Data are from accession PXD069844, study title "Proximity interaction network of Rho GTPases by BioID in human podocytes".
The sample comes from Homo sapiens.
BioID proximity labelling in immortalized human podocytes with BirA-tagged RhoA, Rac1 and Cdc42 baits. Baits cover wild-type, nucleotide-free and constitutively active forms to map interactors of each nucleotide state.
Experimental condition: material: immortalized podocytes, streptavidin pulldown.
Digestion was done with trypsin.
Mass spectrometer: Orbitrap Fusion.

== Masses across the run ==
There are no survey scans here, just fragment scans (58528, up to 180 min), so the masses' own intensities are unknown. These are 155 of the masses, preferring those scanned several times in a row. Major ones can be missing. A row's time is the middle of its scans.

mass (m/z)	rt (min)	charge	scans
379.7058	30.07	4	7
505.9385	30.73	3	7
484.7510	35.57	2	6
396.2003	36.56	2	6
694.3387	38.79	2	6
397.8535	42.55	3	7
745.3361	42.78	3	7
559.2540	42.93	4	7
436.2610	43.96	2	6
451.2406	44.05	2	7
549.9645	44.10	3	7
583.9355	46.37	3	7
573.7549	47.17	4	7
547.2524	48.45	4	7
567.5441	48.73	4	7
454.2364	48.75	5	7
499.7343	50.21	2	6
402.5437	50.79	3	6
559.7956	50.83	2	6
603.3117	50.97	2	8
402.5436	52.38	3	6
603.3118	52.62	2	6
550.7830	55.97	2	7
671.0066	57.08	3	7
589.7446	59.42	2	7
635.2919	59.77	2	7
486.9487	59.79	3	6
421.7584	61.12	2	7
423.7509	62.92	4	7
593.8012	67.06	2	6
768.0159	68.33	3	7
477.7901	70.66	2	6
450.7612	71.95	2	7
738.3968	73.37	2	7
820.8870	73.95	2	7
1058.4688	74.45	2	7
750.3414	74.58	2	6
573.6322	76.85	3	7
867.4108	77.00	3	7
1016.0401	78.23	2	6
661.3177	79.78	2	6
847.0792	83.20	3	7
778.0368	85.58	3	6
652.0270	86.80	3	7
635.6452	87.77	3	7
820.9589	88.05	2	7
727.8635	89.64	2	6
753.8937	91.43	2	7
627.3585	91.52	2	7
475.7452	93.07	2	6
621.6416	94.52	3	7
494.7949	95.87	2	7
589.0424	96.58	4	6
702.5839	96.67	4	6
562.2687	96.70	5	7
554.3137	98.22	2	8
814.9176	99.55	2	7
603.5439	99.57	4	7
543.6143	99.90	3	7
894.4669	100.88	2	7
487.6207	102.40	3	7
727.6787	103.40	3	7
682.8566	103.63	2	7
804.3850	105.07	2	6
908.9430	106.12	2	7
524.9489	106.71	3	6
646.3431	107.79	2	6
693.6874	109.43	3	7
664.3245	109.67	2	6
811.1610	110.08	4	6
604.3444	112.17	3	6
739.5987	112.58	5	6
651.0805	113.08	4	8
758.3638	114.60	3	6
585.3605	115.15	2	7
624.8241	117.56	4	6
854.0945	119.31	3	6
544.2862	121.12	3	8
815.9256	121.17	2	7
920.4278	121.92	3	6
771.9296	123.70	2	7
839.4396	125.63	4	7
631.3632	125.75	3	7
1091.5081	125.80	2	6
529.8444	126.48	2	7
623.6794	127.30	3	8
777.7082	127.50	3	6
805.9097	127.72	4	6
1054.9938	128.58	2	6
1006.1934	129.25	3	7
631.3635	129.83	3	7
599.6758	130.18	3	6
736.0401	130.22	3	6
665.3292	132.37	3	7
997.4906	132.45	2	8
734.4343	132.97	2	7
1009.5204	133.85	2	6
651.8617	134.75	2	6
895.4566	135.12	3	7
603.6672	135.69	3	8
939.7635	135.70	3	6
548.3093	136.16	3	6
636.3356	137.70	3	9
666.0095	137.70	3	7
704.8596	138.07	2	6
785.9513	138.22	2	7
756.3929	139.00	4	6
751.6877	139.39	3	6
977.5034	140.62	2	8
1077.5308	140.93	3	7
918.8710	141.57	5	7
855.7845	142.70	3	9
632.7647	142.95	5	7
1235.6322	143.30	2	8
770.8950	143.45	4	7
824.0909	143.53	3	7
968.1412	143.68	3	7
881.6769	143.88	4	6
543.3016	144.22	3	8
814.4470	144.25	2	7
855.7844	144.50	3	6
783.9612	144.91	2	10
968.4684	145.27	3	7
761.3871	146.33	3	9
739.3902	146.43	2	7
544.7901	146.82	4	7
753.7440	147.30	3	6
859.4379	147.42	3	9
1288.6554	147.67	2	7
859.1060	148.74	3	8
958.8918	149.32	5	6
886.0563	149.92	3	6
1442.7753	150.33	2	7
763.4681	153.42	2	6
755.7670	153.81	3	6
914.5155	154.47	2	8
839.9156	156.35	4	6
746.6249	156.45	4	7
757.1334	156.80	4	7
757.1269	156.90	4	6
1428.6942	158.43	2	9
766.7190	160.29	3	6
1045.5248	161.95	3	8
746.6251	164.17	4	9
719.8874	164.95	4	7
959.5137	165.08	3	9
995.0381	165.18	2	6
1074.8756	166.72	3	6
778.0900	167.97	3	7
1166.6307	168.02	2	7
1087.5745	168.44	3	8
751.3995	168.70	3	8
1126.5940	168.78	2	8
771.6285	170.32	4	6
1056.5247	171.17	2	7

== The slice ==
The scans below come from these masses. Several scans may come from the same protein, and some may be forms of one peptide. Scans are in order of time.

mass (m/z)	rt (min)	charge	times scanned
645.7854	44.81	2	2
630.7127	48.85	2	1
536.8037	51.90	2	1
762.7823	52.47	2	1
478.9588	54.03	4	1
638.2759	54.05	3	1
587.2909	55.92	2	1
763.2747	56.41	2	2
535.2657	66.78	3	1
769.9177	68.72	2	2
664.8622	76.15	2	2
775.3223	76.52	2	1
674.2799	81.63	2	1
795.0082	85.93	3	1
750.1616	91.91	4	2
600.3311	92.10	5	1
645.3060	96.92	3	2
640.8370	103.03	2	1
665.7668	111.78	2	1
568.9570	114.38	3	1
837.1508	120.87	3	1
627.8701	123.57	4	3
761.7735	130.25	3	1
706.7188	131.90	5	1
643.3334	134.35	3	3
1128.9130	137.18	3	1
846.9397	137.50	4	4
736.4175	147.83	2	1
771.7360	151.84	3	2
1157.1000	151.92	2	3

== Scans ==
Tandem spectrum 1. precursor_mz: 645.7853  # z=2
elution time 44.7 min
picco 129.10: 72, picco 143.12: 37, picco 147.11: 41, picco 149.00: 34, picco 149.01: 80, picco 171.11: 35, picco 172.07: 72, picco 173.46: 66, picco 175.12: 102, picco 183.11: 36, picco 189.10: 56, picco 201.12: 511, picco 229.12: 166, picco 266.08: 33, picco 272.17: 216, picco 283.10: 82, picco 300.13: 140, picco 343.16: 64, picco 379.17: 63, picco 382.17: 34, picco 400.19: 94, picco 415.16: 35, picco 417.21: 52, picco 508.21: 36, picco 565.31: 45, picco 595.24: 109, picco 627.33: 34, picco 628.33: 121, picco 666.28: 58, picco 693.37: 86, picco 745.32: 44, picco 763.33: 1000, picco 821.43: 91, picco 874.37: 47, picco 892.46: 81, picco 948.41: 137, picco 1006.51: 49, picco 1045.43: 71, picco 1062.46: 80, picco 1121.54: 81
Interpreted peaks:
y1 +K 147.11
y3 +C(+58.01)A 379.17
y4 +E 508.21
y5 +S 595.24
y6 +A 666.28
y7 +P 763.33
y7++ 382.17
y9 +GQ 948.41
y10 +N 1062.46
b2 +DI 229.12
b3 +N 343.16
b4 +G 400.19
y1-H2O 129.10
y7-H2O 745.32
y8-NH3 874.37
y10-NH3 1045.43
a2 201.12
int(NG) 172.07
int(NGQ) 300.13
First choice: DINGQPASEC(+58.01)AK
Confidence: 99%
Protein: A disintegrin and metalloproteinase with thrombospondin motifs 1 (ADAMTS1, Q9UHI8)
Looks chimeric with: VADNAQQQYVR, charge 2, m/z 646.32; its peaks: b2 171.11, y1 175.12, y4 565.31, y5 693.37, y6 821.43, y7 892.46, y8 1006.51, y9 1121.54

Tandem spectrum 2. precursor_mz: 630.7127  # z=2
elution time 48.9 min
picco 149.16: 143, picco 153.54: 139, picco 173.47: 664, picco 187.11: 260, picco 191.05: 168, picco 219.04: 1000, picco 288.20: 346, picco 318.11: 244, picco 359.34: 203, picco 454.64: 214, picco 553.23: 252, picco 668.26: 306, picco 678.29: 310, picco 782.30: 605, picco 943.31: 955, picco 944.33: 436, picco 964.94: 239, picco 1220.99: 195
Interpreted peaks:
y5 553.23
y6 +N(+0.98) 668.26
y8 +GG 782.30
y9 +C(+58.01) 943.31
b2 +C(+58.01)G 219.04
b3 +V 318.11
a2 191.05
First choice: C(+58.01)GVC(+58.01)GGN(+0.98)GSTC(+58.01)K
Confidence: 90%
Protein: A disintegrin and metalloproteinase with thrombospondin motifs 1 (ADAMTS1, Q9UHI8)

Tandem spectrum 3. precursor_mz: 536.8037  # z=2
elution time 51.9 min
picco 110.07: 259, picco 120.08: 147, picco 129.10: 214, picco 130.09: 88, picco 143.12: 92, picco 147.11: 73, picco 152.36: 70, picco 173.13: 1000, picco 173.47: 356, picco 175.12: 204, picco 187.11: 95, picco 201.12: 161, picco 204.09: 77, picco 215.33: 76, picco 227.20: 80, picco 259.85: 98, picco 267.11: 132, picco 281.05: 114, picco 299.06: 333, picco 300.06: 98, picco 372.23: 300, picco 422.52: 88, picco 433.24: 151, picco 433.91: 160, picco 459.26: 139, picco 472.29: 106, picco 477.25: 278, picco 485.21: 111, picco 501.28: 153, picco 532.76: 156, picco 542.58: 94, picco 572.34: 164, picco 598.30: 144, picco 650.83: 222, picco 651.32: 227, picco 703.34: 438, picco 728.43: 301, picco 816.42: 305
Interpreted peaks:
y1 +K 147.11
y3 +PQ 372.23
y4 +S 459.26
y5 +L 572.34
y7 +GV 728.43
y10++ +SSV 501.28
y1-H2O 129.10
y1-NH3 130.09
First choice: ASSVGVLSPQK
Confidence: 99%
Protein: HMG domain-containing protein 4 (HMGXB4, Q9UGU5)

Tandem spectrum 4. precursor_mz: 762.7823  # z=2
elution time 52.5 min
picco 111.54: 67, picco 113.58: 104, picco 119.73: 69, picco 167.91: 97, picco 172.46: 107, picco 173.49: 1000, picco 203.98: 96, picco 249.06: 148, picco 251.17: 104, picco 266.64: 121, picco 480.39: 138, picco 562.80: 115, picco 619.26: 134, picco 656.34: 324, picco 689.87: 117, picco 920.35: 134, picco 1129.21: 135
Interpreted peaks:
y8 920.35
b2 +SC(+58.01) 249.06
First choice: SC(+58.01)NLEDC(+58.01)PDNNGK
Confidence: 60%
Protein: A disintegrin and metalloproteinase with thrombospondin motifs 1 (ADAMTS1, Q9UHI8), if the peptide is right

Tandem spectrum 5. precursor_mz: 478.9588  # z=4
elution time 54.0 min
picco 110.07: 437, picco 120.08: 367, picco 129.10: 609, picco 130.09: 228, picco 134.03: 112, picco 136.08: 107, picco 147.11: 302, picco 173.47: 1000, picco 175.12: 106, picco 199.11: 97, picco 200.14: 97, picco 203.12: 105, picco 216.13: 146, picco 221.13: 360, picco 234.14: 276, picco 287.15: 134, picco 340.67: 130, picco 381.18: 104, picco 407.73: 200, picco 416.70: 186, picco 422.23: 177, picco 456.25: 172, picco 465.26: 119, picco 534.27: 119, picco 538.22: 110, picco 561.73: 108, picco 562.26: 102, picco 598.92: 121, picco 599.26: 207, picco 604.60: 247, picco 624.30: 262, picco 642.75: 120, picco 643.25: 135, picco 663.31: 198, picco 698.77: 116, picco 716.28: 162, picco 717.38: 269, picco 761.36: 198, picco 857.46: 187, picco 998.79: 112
Interpreted peaks:
y1 +K 147.11
y2 +S 234.14
y5 +NEF 624.30
y6 +H 761.36
y6++ 381.18
y7++ +A 416.70
y9++ +C(+58.01)E 561.73
y14+++ 604.60
b3++ +TFR 203.12
b4 +E 534.27
b5 +E 663.31
y1-H2O 129.10
y1-NH3 130.09
y2-H2O 216.13
a2 221.13
H immonium 110.07
F immonium 120.08
First choice: TFREEQC(+58.01)EAHNEFSK
Confidence: 99%
Protein: A disintegrin and metalloproteinase with thrombospondin motifs 1 (ADAMTS1, Q9UHI8)

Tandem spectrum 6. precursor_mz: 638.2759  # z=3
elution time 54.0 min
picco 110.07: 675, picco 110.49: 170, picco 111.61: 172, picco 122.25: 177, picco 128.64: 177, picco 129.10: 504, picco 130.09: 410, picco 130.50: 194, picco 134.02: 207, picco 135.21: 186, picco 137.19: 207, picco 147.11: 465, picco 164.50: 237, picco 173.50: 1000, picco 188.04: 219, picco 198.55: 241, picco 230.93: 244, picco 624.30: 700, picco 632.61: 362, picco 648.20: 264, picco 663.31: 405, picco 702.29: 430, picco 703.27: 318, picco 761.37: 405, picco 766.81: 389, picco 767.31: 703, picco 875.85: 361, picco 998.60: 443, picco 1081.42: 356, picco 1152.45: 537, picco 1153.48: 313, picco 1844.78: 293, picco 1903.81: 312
Same neutral mass as scan 5, in a different charge state and at about the same time. The peaks in common include that scan's b5, y1 and y5.
Interpreted peaks:
y1 +K 147.11
y5 624.30
b5 663.31
b8 +QC(+58.01)E 1081.42
b9 +A 1152.45
b11++ +HN 702.29
b12++ +E 766.81
y1-H2O 129.10
y1-NH3 130.09
precursor-NH3+++ 632.61
H immonium 110.07
b12++ M+1 767.31
First choice: TFREEQC(+58.01)EAHNEFSK
Confidence: 99%
Protein: A disintegrin and metalloproteinase with thrombospondin motifs 1 (ADAMTS1, Q9UHI8)

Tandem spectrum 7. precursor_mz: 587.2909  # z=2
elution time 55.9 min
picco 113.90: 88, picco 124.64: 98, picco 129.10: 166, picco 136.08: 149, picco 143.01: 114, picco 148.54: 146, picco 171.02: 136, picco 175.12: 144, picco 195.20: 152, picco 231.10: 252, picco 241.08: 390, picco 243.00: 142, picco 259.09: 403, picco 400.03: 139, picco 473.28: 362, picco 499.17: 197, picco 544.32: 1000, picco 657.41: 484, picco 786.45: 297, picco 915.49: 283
Interpreted peaks:
y1 +R 175.12
y4 +AQV 473.28
y5 +A 544.32
y6 +I 657.41
y7 +E 786.45
y8 +E 915.49
b2 +EE 259.09
b2-H2O 241.08
b4-H2O 499.17
a2 231.10
First choice: EEEEIAAQVR
Confidence: 99%
Protein: HMG domain-containing protein 4 (HMGXB4, Q9UGU5)

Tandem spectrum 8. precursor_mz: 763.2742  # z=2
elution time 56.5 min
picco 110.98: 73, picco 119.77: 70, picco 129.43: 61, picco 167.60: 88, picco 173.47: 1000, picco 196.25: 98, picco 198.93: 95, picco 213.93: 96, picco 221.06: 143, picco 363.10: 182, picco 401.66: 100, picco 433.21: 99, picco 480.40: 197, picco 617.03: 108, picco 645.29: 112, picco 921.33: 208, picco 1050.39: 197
Interpreted peaks:
y4 433.21
y6 +PD 645.29
y8 +DC(+58.01) 921.33
y9 +E 1050.39
b3 +SC(+58.01)N 363.10
a2 221.06
First choice: SC(+58.01)NLEDC(+58.01)PDNN(+0.98)GK
Confidence: 65%
Other possibilities: SC(+58.01)NLEDC(+58.01)PDN(+0.98)NGK (20%)
The doubt is over which residue is modified.
Protein: A disintegrin and metalloproteinase with thrombospondin motifs 1 (ADAMTS1, Q9UHI8)

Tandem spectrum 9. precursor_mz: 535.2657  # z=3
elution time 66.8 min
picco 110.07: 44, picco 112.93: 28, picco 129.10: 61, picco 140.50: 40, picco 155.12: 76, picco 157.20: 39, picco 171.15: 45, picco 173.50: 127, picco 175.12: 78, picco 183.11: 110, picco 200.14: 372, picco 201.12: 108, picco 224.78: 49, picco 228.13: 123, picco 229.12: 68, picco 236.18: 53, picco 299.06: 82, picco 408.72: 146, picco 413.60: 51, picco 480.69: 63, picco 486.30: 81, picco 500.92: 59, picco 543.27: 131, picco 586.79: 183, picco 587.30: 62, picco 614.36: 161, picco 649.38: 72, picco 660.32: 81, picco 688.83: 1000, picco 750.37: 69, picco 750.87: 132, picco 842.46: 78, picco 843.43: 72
Interpreted peaks:
y1 +R 175.12
y5 660.32
y6++ +R 408.72
y9++ +PGD 543.27
y10++ +S 586.79
y12++ +GF 688.83
b2 +NL 228.13
a2 200.14
First choice: NLGFSPGDREENIR
Confidence: 90%
Protein: Bifunctional 3'-phosphoadenosine 5'-phosphosulfate synthase 2 (PAPSS2, O95340)

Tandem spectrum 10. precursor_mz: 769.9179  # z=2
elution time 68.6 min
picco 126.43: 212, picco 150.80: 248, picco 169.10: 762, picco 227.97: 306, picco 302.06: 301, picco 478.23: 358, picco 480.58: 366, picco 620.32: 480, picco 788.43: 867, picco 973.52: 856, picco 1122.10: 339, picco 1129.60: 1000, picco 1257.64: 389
Interpreted peaks:
y8 788.43
y10 +GQ 973.52
y12 +GV 1129.60
y13 +Q 1257.64
b2 +PA 169.10
y13-H2O++ 620.32
First choice: PALQGVGQPTGTGSIR
Confidence: 90%
Protein: A disintegrin and metalloproteinase with thrombospondin motifs 1 (ADAMTS1, Q9UHI8)

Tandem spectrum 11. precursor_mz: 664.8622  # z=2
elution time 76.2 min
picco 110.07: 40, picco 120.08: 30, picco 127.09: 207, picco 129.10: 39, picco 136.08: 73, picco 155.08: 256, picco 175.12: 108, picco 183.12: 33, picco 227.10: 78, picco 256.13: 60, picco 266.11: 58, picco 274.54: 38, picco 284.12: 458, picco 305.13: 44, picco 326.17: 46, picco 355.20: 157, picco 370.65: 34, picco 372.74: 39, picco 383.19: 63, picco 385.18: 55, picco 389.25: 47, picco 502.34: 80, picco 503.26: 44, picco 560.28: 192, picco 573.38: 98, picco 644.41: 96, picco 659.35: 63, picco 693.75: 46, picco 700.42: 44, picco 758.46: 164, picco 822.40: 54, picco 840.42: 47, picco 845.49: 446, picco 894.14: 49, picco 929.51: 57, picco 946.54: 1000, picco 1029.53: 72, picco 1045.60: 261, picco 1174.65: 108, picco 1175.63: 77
Interpreted peaks:
y1 +R 175.12
y3 +TL 389.25
y4 +L 502.34
y5 +A 573.38
y6 +A 644.41
y7 +N 758.46
y8 +S 845.49
y9 +T 946.54
y10 +V 1045.60
y11 +E 1174.65
b2 +GP 155.08
b3 +E 284.12
b4 +V 383.19
y9-NH3 929.51
b3-H2O 266.11
a2 127.09
a3 256.13
a4 355.20
int(PE) 227.10
int(PEV) 326.17
First choice: GPEVTSNAALTLR
Confidence: 99%
Protein: A disintegrin and metalloproteinase with thrombospondin motifs 1 (ADAMTS1, Q9UHI8)

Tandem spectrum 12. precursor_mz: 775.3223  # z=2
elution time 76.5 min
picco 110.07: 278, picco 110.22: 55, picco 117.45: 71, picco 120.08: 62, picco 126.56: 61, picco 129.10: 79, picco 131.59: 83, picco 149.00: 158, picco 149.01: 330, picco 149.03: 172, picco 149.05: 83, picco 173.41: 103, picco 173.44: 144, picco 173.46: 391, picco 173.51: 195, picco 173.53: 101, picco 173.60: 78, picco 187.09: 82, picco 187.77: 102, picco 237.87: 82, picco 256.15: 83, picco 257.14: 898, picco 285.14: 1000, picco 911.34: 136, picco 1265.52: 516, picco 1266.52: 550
Interpreted peaks:
y9 911.34
y12 +PWA 1265.52
b2 +HF 285.14
y1-H2O 129.10
a2 257.14
H immonium 110.07
F immonium 120.08
y12 M+1 1266.52
First choice: HFPWADGTSC(+58.01)GEGK
Confidence: 60%
Protein: A disintegrin and metalloproteinase with thrombospondin motifs 1 (ADAMTS1, Q9UHI8) (or a close relative), if the peptide is right

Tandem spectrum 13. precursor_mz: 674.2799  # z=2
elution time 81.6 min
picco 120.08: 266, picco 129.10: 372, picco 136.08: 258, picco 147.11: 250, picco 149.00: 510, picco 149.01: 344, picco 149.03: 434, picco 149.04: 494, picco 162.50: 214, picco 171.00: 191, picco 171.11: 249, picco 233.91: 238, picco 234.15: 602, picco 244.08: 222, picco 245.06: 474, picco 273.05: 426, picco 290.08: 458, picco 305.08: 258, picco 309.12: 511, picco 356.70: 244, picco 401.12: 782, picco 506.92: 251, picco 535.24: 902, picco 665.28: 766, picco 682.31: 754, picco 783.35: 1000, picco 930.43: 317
Interpreted peaks:
y1 +K 147.11
y2 +S 234.15
y5 +GED 535.24
y6 +F 682.31
y7 +T 783.35
y8 +F 930.43
b2 +QC(+58.01) 290.08
y1-H2O 129.10
b2-NH3 273.05
b3-NH3 401.12
precursor-H2O++ 665.28
F immonium 120.08
First choice: QC(+58.01)QFTFGEDSK
Confidence: 99%
Protein: A disintegrin and metalloproteinase with thrombospondin motifs 1 (ADAMTS1, Q9UHI8)

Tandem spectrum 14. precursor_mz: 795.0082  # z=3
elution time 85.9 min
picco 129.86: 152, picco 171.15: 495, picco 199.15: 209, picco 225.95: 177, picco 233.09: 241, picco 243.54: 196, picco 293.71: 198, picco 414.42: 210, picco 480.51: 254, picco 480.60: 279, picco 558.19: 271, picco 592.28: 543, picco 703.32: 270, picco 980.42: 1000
Interpreted peaks:
y5 592.28
y8 +C(+58.01)VQ 980.42
b2 +VV 199.15
y6-NH3 703.32
a2 171.15
int(PC(+58.01)SPD) 558.19
First choice: VVDGTPC(+58.01)SPDSTSVC(+58.01)VQGQC(+58.01)VK
Confidence: 60%
Protein: A disintegrin and metalloproteinase with thrombospondin motifs 1 (ADAMTS1, Q9UHI8), if the peptide is right

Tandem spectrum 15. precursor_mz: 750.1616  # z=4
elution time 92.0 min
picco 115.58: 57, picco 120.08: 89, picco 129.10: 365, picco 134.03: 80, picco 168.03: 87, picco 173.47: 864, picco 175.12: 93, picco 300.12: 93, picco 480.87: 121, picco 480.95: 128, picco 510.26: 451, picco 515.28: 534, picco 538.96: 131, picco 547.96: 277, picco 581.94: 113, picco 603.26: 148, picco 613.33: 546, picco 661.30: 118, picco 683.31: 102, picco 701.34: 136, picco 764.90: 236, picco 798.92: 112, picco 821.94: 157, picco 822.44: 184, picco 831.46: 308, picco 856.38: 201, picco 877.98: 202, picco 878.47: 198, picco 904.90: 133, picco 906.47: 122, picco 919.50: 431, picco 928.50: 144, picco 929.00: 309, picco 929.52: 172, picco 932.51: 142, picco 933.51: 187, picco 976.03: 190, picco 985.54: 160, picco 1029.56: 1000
Interpreted peaks:
y9 932.51
y10 +P 1029.56
y10++ 515.28
y27+++ 919.50
b9 831.46
b15++ 764.90
b15+++ 510.26
b16+++ +I 547.96
b17++ +I 877.98
b18++ +T 928.50
y1-H2O 129.10
y12-H2O++ 613.33
b19-H2O++ 976.03
b18++ M+1 929.00
First choice: KISGSVTSAKPGYHDIITIPTGATNIEVK
Confidence: 90%
Protein: A disintegrin and metalloproteinase with thrombospondin motifs 1 (ADAMTS1, Q9UHI8)

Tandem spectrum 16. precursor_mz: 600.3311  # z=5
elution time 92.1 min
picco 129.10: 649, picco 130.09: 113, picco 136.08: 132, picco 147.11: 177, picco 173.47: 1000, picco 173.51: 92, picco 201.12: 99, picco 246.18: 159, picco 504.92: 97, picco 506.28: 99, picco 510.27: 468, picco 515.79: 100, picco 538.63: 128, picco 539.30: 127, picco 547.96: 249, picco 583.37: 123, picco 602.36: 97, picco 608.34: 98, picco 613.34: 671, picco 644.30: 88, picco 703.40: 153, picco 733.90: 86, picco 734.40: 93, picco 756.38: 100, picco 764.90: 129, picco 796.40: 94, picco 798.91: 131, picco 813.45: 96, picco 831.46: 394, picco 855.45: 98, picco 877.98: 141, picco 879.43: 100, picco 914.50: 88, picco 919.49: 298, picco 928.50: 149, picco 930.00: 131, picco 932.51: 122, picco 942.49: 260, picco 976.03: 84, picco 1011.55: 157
Same neutral mass as scan 15, in a different charge state and at about the same time. Recurring here: that scan's b9, b15++, b15+++, b16+++, b17++, b18++, y9 and y27+++.
Interpreted peaks:
y1 +K 147.11
y2 +V 246.18
y5 +NIE 602.36
y6 +T 703.40
y9 +TGA 932.51
y27+++ 919.49
b9 831.46
b15++ 764.90
b15+++ 510.27
b16+++ +I 547.96
b17++ +I 877.98
b18++ +T 928.50
y1-H2O 129.10
y1-NH3 130.09
y9-H2O 914.50
y10-H2O 1011.55
y10-H2O++ 506.28
y12-H2O++ 613.34
b9-H2O 813.45
b15-NH3++ 756.38
b19-H2O++ 976.03
int(IS) 201.12
Y immonium 136.08
First choice: KISGSVTSAKPGYHDIITIPTGATNIEVK
Confidence: 90%
Protein: A disintegrin and metalloproteinase with thrombospondin motifs 1 (ADAMTS1, Q9UHI8)

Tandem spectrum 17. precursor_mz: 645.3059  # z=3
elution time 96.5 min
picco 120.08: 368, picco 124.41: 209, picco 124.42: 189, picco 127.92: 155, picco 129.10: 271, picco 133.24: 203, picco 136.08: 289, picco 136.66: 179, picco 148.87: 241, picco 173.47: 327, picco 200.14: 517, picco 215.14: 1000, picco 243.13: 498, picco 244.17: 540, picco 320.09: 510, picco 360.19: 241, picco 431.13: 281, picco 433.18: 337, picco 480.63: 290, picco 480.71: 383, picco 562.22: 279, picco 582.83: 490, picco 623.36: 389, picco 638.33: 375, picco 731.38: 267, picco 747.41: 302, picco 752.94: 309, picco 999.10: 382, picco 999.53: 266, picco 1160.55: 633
Interpreted peaks:
y2 +PK 244.17
y5 +HEL 623.36
y9 999.53
y10 +C(+58.01) 1160.55
b2 +IE 243.13
b5 +GDM(+15.99) 562.22
y1-H2O 129.10
a2 215.14
int(GDM(+15.99)) 320.09
int(GDM(+15.99)I) 433.18
Y immonium 136.08
First choice: IEGDM(+15.99)IVC(+58.01)AAYAHELPK
Confidence: 90%
Protein: Large ribosomal subunit protein uL18 (RPL5, P46777)

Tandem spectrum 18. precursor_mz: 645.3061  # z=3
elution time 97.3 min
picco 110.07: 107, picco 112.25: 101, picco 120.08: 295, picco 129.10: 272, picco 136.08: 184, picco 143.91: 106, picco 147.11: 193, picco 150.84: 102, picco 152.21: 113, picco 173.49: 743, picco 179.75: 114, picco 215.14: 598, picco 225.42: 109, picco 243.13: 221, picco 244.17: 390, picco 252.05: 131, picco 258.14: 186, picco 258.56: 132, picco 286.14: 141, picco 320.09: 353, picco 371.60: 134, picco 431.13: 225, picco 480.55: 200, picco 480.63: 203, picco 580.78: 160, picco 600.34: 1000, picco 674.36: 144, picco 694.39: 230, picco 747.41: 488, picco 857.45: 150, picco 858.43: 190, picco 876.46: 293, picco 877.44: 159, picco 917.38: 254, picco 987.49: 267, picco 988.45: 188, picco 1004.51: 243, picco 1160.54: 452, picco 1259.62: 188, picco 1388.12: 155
The same precursor as scan 17. The peaks in common include scan 17's b2, y2 and y10.
Interpreted peaks:
y1 +K 147.11
y2 +P 244.17
y6 694.39
y7 +Y 857.45
y10 +C(+58.01)AA 1160.54
y10++ 580.78
y11 +V 1259.62
b2 +IE 243.13
y1-H2O 129.10
b8-H2O 917.38
a2 215.14
int(GDM(+15.99)) 320.09
H immonium 110.07
Y immonium 136.08
First choice: IEGDM(+15.99)IVC(+58.01)AAYAHELPK
Confidence: 90%
Protein: Large ribosomal subunit protein uL18 (RPL5, P46777)

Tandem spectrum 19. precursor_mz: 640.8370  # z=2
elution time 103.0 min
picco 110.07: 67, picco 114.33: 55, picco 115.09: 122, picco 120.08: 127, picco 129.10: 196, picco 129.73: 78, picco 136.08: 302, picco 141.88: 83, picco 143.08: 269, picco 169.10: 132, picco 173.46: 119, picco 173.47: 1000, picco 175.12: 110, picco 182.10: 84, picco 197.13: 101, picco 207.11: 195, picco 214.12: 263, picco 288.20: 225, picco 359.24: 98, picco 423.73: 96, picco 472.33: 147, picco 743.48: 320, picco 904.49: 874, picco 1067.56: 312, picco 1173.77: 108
Interpreted peaks:
y1 +R 175.12
y3 +LA 359.24
y4 +L 472.33
y7 +TGL 743.48
y8 +C(+58.01) 904.49
y9 +Y 1067.56
b2 +AA 143.08
b3 +A 214.12
a2 115.09
Y immonium 136.08
First choice: AAAYC(+58.01)TGLLLAR
Confidence: 99%
Protein: Large ribosomal subunit protein uL18 (RPL5, P46777)

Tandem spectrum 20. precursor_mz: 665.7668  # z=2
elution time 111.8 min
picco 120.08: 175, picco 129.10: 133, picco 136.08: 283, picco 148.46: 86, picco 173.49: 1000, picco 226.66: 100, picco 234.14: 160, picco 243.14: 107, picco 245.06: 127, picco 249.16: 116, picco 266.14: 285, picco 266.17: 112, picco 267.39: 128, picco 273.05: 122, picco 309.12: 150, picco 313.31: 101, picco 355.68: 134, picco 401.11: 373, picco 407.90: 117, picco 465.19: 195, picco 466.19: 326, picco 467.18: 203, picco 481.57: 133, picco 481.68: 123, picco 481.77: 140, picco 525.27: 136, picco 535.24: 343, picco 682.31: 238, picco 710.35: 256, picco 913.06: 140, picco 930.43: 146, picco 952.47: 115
Relative to scan 13, the neutral mass is about 17.03 Da lighter. Recurring here: scan 13's y2, y5, y6 and y8. Shifted by that mass: scan 13's b2 to 273.05.
Interpreted peaks:
y2 +SK 234.14
y5 +GED 535.24
y6 +F 682.31
y8 +FT 930.43
b2 +(-17.03)-QC(+58.01) 273.05
b3 +Q 401.11
y1-H2O 129.10
a2 245.06
F immonium 120.08
First choice: (-17.03)-QC(+58.01)QFTFGEDSK
Confidence: 99%
Protein: A disintegrin and metalloproteinase with thrombospondin motifs 1 (ADAMTS1, Q9UHI8)

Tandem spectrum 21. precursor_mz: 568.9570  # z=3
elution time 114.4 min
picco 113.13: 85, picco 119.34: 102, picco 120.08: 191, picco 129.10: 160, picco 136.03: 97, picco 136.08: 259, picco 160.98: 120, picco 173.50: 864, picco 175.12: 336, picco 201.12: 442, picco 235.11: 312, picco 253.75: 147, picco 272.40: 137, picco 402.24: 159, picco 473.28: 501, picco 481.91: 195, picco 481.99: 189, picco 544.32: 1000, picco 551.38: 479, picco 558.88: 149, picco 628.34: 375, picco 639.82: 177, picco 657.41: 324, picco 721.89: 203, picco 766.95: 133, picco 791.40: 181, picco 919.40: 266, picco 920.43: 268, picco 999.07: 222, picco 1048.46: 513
Against scan 7, this peptide measures about 531.28 Da heavier. Shared peaks include scan 7's y1, y4, y5 and y6.
Interpreted peaks:
y1 +R 175.12
y3 +QV 402.24
y4 +A 473.28
y5 +A 544.32
y6 +I 657.41
y12++ 721.89
b7 919.40
b8 +E 1048.46
a2 235.11
F immonium 120.08
First choice: DFLREEEEIAAQVR
Confidence: 99%
Protein: HMG domain-containing protein 4 (HMGXB4, Q9UGU5)

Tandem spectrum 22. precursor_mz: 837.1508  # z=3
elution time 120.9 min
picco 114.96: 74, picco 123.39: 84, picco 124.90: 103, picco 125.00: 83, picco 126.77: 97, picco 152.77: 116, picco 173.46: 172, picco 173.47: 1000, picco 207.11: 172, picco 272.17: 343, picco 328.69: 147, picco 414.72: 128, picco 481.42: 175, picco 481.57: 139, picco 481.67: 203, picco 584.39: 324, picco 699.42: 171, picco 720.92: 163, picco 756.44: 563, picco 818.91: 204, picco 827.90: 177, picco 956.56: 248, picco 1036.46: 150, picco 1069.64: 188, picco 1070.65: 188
Interpreted peaks:
y5 584.39
y6 +N(+0.98) 699.42
y7 +G 756.44
y9 +TV 956.56
y10 +L 1069.64
b13++ 720.92
a2 207.11
First choice: SFSPLKEPLTIQVLTVGN(+0.98)ALRPK
Confidence: 55%
Protein: A disintegrin and metalloproteinase with thrombospondin motifs 1 (ADAMTS1, Q9UHI8), if the peptide is right

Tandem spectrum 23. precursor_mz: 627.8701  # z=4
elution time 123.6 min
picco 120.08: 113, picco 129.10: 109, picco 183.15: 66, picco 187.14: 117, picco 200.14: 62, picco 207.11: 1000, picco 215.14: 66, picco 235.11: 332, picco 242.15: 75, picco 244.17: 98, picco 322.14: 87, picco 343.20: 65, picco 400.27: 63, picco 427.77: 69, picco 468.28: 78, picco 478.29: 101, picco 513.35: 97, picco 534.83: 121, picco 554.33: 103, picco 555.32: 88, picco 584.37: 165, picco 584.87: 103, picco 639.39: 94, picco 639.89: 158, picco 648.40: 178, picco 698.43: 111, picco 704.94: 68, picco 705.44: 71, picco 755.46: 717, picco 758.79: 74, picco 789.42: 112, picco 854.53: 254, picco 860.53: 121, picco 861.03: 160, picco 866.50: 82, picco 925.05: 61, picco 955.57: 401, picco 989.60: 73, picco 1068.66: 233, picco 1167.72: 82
Interpreted peaks:
y2 +PK 244.17
y3 +R 400.27
y4 +L 513.35
y6 +NA 698.43
y7 +G 755.46
y8 +V 854.53
y8++ 427.77
y9 +T 955.57
y9++ 478.29
y10 +L 1068.66
y10++ 534.83
y11 +V 1167.72
y11++ 584.37
y12++ +Q 648.40
y13++ +I 704.94
y16++ +PLT 860.53
y17++ +E 925.05
y21+++ 758.79
b2 +SF 235.11
b3 +S 322.14
b7 789.42
y1-H2O 129.10
y12-H2O++ 639.39
y12-NH3++ 639.89
a2 207.11
int(LT-CO) 187.14
int(LT) 215.14
int(IQ) 242.15
int(TIQ) 343.20
int(PLKE) 468.28
F immonium 120.08
y13++ M+1 705.44
y16++ M+1 861.03
First choice: SFSPLKEPLTIQVLTVGNALRPK
Confidence: 99%
Protein: A disintegrin and metalloproteinase with thrombospondin motifs 1 (ADAMTS1, Q9UHI8)

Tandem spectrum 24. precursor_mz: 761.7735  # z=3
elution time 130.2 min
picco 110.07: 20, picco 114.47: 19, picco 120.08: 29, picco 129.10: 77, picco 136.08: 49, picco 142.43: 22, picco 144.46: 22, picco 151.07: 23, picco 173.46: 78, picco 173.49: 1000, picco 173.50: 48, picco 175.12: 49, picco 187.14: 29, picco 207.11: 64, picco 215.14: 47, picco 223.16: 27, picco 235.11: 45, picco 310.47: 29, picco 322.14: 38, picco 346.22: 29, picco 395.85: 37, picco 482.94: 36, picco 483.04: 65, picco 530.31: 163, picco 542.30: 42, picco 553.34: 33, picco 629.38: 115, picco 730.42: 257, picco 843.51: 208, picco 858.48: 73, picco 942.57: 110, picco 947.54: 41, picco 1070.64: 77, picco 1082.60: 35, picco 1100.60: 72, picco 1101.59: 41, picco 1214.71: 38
Against scan 23, this peptide measures about 225.15 Da lighter. Shared peaks include scan 23's b2 and b3. Shifted by that mass: that scan's y3 to 175.12 (y1 here), y7 to 530.31 (y5 here), y8 to 629.38 (y6 here), y9 to 730.42 (y7 here), y10 to 843.51 (y8 here).
Interpreted peaks:
y1 +R 175.12
y5 530.31
y6 +V 629.38
y7 +T 730.42
y8 +L 843.51
y9 +V 942.57
y10 +Q 1070.64
b2 +SF 235.11
b3 +S 322.14
b10 1100.60
b10-H2O 1082.60
b10-NH3++ 542.30
a2 207.11
int(LT-CO) 187.14
int(LT) 215.14
F immonium 120.08
First choice: SFSPLKEPLTIQVLTVGNALR
Confidence: 99%
Protein: A disintegrin and metalloproteinase with thrombospondin motifs 1 (ADAMTS1, Q9UHI8)

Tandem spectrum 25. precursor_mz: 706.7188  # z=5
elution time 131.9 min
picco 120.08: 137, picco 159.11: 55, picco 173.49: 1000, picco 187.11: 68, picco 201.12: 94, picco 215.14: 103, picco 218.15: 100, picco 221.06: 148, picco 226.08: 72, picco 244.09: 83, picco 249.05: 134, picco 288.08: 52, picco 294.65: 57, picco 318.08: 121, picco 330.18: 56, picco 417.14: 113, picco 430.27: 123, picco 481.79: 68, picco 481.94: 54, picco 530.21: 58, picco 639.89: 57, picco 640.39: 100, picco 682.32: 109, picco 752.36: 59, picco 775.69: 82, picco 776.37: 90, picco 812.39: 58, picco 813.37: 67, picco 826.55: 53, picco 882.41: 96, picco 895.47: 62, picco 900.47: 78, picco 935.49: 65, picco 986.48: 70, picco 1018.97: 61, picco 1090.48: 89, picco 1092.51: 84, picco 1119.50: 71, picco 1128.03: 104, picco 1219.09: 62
Interpreted peaks:
y2 +AK 218.15
y6 682.32
y9 +FNM(+15.99) 1090.48
y14++ 813.37
y21+++ 775.69
b2 +SC(+58.01) 249.05
y2-NH3 201.12
b3-H2O 318.08
b4-H2O 417.14
a2 221.06
int(DDG) 288.08
F immonium 120.08
First choice: SC(+58.01)SVIEDDGLQAAFTTAHELGHVFNM(+15.99)PHDDAK
Confidence: 60%
Protein: A disintegrin and metalloproteinase with thrombospondin motifs 1 (ADAMTS1, Q9UHI8), if the peptide is right

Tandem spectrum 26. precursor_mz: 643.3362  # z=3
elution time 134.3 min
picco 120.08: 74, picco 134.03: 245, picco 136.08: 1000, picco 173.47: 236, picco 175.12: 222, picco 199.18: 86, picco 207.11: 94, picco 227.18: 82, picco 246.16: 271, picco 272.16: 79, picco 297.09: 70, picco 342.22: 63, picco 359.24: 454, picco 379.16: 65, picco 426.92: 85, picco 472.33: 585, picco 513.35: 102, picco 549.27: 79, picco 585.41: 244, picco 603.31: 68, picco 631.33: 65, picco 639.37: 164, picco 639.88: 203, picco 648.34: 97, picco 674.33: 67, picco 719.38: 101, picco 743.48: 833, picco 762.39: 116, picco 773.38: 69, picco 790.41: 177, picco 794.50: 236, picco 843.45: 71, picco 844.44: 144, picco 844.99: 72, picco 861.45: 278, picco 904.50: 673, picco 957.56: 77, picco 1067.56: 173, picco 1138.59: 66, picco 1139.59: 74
Relative to scan 19, the neutral mass is about 647.33 Da heavier. Shared peaks include scan 19's y1, y3, y4, y7, y8 and y9. Shifted by that mass: that scan's b2 to 790.41 (b8 here), b3 to 861.45 (b9 here).
Interpreted peaks:
y1 +R 175.12
y2 +A 246.16
y3 +L 359.24
y4 +L 472.33
y5 +L 585.41
y7 +TG 743.48
y8 +C(+58.01) 904.50
y9 +Y 1067.56
y10 +A 1138.59
b6 648.34
b7 +A 719.38
b8 +A 790.41
b9 +A 861.45
y3-NH3 342.22
b8-NH3 773.38
b9-H2O 843.45
int(LL-CO) 199.18
int(LL) 227.18
int(GLT) 272.16
int(TNY) 379.16
Y immonium 136.08
y10 M+1 1139.59
First choice: VGLTNYAAAYC(+58.01)TGLLLAR
Confidence: 99%
Protein: Large ribosomal subunit protein uL18 (RPL5, P46777)

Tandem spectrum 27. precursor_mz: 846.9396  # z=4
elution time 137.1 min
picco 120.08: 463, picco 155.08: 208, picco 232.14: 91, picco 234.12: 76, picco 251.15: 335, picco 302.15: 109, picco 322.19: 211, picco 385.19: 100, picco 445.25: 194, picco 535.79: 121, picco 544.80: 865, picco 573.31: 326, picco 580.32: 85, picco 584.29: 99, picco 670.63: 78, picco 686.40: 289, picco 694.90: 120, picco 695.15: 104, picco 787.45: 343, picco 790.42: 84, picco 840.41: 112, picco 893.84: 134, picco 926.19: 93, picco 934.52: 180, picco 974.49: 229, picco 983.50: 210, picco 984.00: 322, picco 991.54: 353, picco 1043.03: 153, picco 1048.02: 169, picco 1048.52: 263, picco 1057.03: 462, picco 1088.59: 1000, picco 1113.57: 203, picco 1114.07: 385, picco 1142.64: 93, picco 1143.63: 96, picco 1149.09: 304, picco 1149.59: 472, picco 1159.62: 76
Interpreted peaks:
y2 +GR 232.14
y4 +NV 445.25
y5 +Q 573.31
y6 +L 686.40
y7 +T 787.45
y8 +F 934.52
y9 +G 991.54
y10 +P 1088.59
y10++ 544.80
y11 +A 1159.62
y11++ 580.32
b2 +LH 251.15
b3 +A 322.19
b5 +FD 584.29
b7 +QQ 840.41
b13++ 790.42
b17++ 983.50
b18++ +F 1057.03
b19++ +L 1113.57
b20++ +A 1149.09
y10-H2O++ 535.79
b17-H2O++ 974.49
b18-H2O++ 1048.02
b18-NH3++ 1048.52
int(PG) 155.08
int(PGF) 302.15
F immonium 120.08
b17++ M+1 984.00
b19++ M+1 1114.07
b20++ M+1 1149.59
First choice: LHAFDQQLDLELRPDSSFLAPGFTLQNVGR
Confidence: 99%
Protein: A disintegrin and metalloproteinase with thrombospondin motifs 1 (ADAMTS1, Q9UHI8)

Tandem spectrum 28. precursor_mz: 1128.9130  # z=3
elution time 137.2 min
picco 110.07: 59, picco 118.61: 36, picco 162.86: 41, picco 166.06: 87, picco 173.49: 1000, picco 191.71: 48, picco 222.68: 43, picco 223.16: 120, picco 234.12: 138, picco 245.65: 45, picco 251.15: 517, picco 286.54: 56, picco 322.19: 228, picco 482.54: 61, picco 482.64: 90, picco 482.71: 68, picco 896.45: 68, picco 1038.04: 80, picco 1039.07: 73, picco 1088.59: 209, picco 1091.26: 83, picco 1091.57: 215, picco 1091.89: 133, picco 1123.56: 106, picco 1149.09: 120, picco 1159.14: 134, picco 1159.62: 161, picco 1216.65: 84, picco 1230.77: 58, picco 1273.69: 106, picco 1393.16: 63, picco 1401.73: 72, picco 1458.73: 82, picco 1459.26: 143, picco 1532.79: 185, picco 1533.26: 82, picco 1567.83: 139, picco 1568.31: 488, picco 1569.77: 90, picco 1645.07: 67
The same neutral mass as scan 27, in a different charge state and at about the same time. Recurring here: that scan's b2, b3, b20++, y10 and y11.
Interpreted peaks:
y10 1088.59
y11 +A 1159.62
y19++ 1038.04
y21++ +LE 1159.14
y22++ +D 1216.65
y26++ 1458.73
y28++ +AF 1567.83
b2 +LH 251.15
b3 +A 322.19
b15++ 896.45
b20++ 1149.09
b28-H2O++ 1568.31
a2 223.16
H immonium 110.07
First choice: LHAFDQQLDLELRPDSSFLAPGFTLQNVGR
Confidence: 90%
Protein: A disintegrin and metalloproteinase with thrombospondin motifs 1 (ADAMTS1, Q9UHI8)

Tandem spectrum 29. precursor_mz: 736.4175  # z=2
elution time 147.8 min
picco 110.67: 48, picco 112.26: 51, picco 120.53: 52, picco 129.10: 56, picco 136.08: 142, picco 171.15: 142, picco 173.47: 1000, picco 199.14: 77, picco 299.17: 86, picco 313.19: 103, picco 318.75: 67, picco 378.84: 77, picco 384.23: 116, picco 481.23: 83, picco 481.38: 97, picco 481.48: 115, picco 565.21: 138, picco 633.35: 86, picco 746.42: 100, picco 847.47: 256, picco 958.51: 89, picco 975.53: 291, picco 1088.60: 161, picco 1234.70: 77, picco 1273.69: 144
Interpreted peaks:
y5 633.35
y6 +L 746.42
y7 +T 847.47
y8 +Q 975.53
y9 +L 1088.60
y11 +NA 1273.69
b2 +VV 199.14
b3 +N 313.19
b4 +A 384.23
y8-NH3 958.51
a2 171.15
int(NAL) 299.17
First choice: VVNALQTLC(+58.01)ALIR
Confidence: 99%
Protein: Armadillo-like helical domain-containing protein 3 (ARMH3, Q5T2E6)

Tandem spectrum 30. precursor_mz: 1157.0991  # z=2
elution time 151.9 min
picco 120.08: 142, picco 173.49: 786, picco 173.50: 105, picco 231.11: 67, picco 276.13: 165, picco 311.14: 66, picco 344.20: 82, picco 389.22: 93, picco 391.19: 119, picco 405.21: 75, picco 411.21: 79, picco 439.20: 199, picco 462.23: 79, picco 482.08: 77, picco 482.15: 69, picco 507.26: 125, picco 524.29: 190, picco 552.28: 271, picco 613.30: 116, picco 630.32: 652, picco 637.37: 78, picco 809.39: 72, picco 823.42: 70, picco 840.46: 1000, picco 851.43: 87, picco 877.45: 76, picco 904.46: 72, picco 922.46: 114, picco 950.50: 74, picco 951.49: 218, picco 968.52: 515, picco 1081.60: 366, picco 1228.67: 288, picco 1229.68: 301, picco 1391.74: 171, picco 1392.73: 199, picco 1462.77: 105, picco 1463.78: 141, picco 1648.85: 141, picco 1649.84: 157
Interpreted peaks:
y3 +SER 391.19
y4 +A 462.23
y6 +PA 630.32
y8 +PL 840.46
y9 +Q 968.52
y10 +I 1081.60
y11 +F 1228.67
y12 +Y 1391.74
y13 +A 1462.77
y15 +GE 1648.85
b3 +GAF 276.13
b4 +Y 439.20
b5 +L 552.28
b8 +LGE 851.43
b9 +A 922.46
y6-NH3 613.30
y8-NH3 823.42
y9-H2O 950.50
y9-NH3 951.49
b9-H2O 904.46
a4 411.21
a5 524.29
int(FY) 311.14
F immonium 120.08
y11 M+1 1229.68
y12 M+1 1392.73
y13 M+1 1463.78
y15 M+1 1649.84
First choice: GAFYLLGEAYFIQPLPAASER
Confidence: 99%
Protein: A disintegrin and metalloproteinase with thrombospondin motifs 1 (ADAMTS1, Q9UHI8)

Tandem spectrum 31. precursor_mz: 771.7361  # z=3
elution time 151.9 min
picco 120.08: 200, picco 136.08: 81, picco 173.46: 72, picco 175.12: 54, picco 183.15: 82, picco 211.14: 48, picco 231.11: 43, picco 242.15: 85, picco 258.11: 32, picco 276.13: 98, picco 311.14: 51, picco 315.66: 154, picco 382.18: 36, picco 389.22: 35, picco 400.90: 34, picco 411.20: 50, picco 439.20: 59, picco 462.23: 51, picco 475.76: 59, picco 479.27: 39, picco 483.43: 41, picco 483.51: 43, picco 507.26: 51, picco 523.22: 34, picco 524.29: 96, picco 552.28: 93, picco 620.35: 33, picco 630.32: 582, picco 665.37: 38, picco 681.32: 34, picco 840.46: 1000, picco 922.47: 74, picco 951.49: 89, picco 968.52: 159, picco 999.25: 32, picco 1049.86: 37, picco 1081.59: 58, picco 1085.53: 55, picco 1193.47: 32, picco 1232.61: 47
The same neutral mass as scan 30, at another charge and at about the same time. The peaks in common include scan 30's b4, b5, b9, y4, y6, y8, y9 and y10.
Interpreted peaks:
y1 +R 175.12
y4 +ASE 462.23
y6 +PA 630.32
y6++ 315.66
y8 +PL 840.46
y9 +Q 968.52
y10 +I 1081.59
b3 +GAF 276.13
b4 +Y 439.20
b5 +L 552.28
b6 +L 665.37
b9 +GEA 922.47
b10 +Y 1085.53
b11 +F 1232.61
y9-NH3 951.49
y9-H2O++ 475.76
a4 411.20
a5 524.29
int(PL-CO) 183.15
int(PL) 211.14
int(IQ) 242.15
int(GEA) 258.11
int(FY) 311.14
int(AFY) 382.18
F immonium 120.08
Y immonium 136.08
First choice: GAFYLLGEAYFIQPLPAASER
Confidence: 99%
Protein: A disintegrin and metalloproteinase with thrombospondin motifs 1 (ADAMTS1, Q9UHI8)

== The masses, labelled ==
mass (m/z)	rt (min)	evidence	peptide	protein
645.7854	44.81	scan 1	DINGQPASEC(+58.01)AK	ADAMTS1
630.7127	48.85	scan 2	C(+58.01)GVC(+58.01)GGN(+0.98)GSTC(+58.01)K	ADAMTS1
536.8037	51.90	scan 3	ASSVGVLSPQK	HMGXB4
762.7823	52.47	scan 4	SC(+58.01)NLEDC(+58.01)PDNNGK (uncertain)	ADAMTS1, if the peptide is right
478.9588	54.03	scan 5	TFREEQC(+58.01)EAHNEFSK	ADAMTS1
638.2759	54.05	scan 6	TFREEQC(+58.01)EAHNEFSK	ADAMTS1
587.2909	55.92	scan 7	EEEEIAAQVR	HMGXB4
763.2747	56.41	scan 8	SC(+58.01)NLEDC(+58.01)PDNN(+0.98)GK (site uncertain)	ADAMTS1
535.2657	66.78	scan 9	NLGFSPGDREENIR	PAPSS2
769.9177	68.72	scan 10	PALQGVGQPTGTGSIR	ADAMTS1
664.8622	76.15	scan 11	GPEVTSNAALTLR	ADAMTS1
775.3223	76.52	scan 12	HFPWADGTSC(+58.01)GEGK (uncertain)	ADAMTS1 (or a close relative), if the peptide is right
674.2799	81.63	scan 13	QC(+58.01)QFTFGEDSK	ADAMTS1
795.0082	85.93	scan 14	VVDGTPC(+58.01)SPDSTSVC(+58.01)VQGQC(+58.01)VK (uncertain)	ADAMTS1, if the peptide is right
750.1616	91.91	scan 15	KISGSVTSAKPGYHDIITIPTGATNIEVK	ADAMTS1
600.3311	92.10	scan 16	KISGSVTSAKPGYHDIITIPTGATNIEVK	ADAMTS1
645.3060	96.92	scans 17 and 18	IEGDM(+15.99)IVC(+58.01)AAYAHELPK	RPL5
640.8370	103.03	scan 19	AAAYC(+58.01)TGLLLAR	RPL5
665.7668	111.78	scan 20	(-17.03)-QC(+58.01)QFTFGEDSK	ADAMTS1
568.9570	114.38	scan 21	DFLREEEEIAAQVR	HMGXB4
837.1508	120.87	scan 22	SFSPLKEPLTIQVLTVGN(+0.98)ALRPK (uncertain)	ADAMTS1, if the peptide is right
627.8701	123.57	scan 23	SFSPLKEPLTIQVLTVGNALRPK	ADAMTS1
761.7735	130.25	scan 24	SFSPLKEPLTIQVLTVGNALR	ADAMTS1
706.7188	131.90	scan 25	SC(+58.01)SVIEDDGLQAAFTTAHELGHVFNM(+15.99)PHDDAK (uncertain)	ADAMTS1, if the peptide is right
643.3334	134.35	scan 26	VGLTNYAAAYC(+58.01)TGLLLAR	RPL5
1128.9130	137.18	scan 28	LHAFDQQLDLELRPDSSFLAPGFTLQNVGR	ADAMTS1
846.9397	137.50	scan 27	LHAFDQQLDLELRPDSSFLAPGFTLQNVGR	ADAMTS1
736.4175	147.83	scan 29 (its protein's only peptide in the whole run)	VVNALQTLC(+58.01)ALIR	ARMH3 (rests on one peptide)
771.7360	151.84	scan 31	GAFYLLGEAYFIQPLPAASER	ADAMTS1
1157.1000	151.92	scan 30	GAFYLLGEAYFIQPLPAASER	ADAMTS1

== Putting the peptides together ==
- Scans 1, 2, 5, 6, 8, 10, 11, 13, 15, 16, 20, 23, 24, 27, 28, 30 and 31: 12 peptides of A disintegrin and metalloproteinase with thrombospondin motifs 1 (ADAMTS1, Q9UHI8). These scans cover residues 78-107, 147-167, 234-249, 318-330, 487-497, 607-634, 714-754, 813-835 and 883-894 of its 967 residues. Scans 4, 12, 14, 22 and 25 may belong here too.
- Scans 3, 7 and 21: 3 peptides of HMG domain-containing protein 4 (HMGXB4, Q9UGU5). These scans cover residues 39-52 and 490-500 of its 601 residues.
- Scans 17, 18, 19 and 26: 3 peptides of Large ribosomal subunit protein uL18 (RPL5, P46777). These scans cover residues 69-85 and 90-107 of its 297 residues.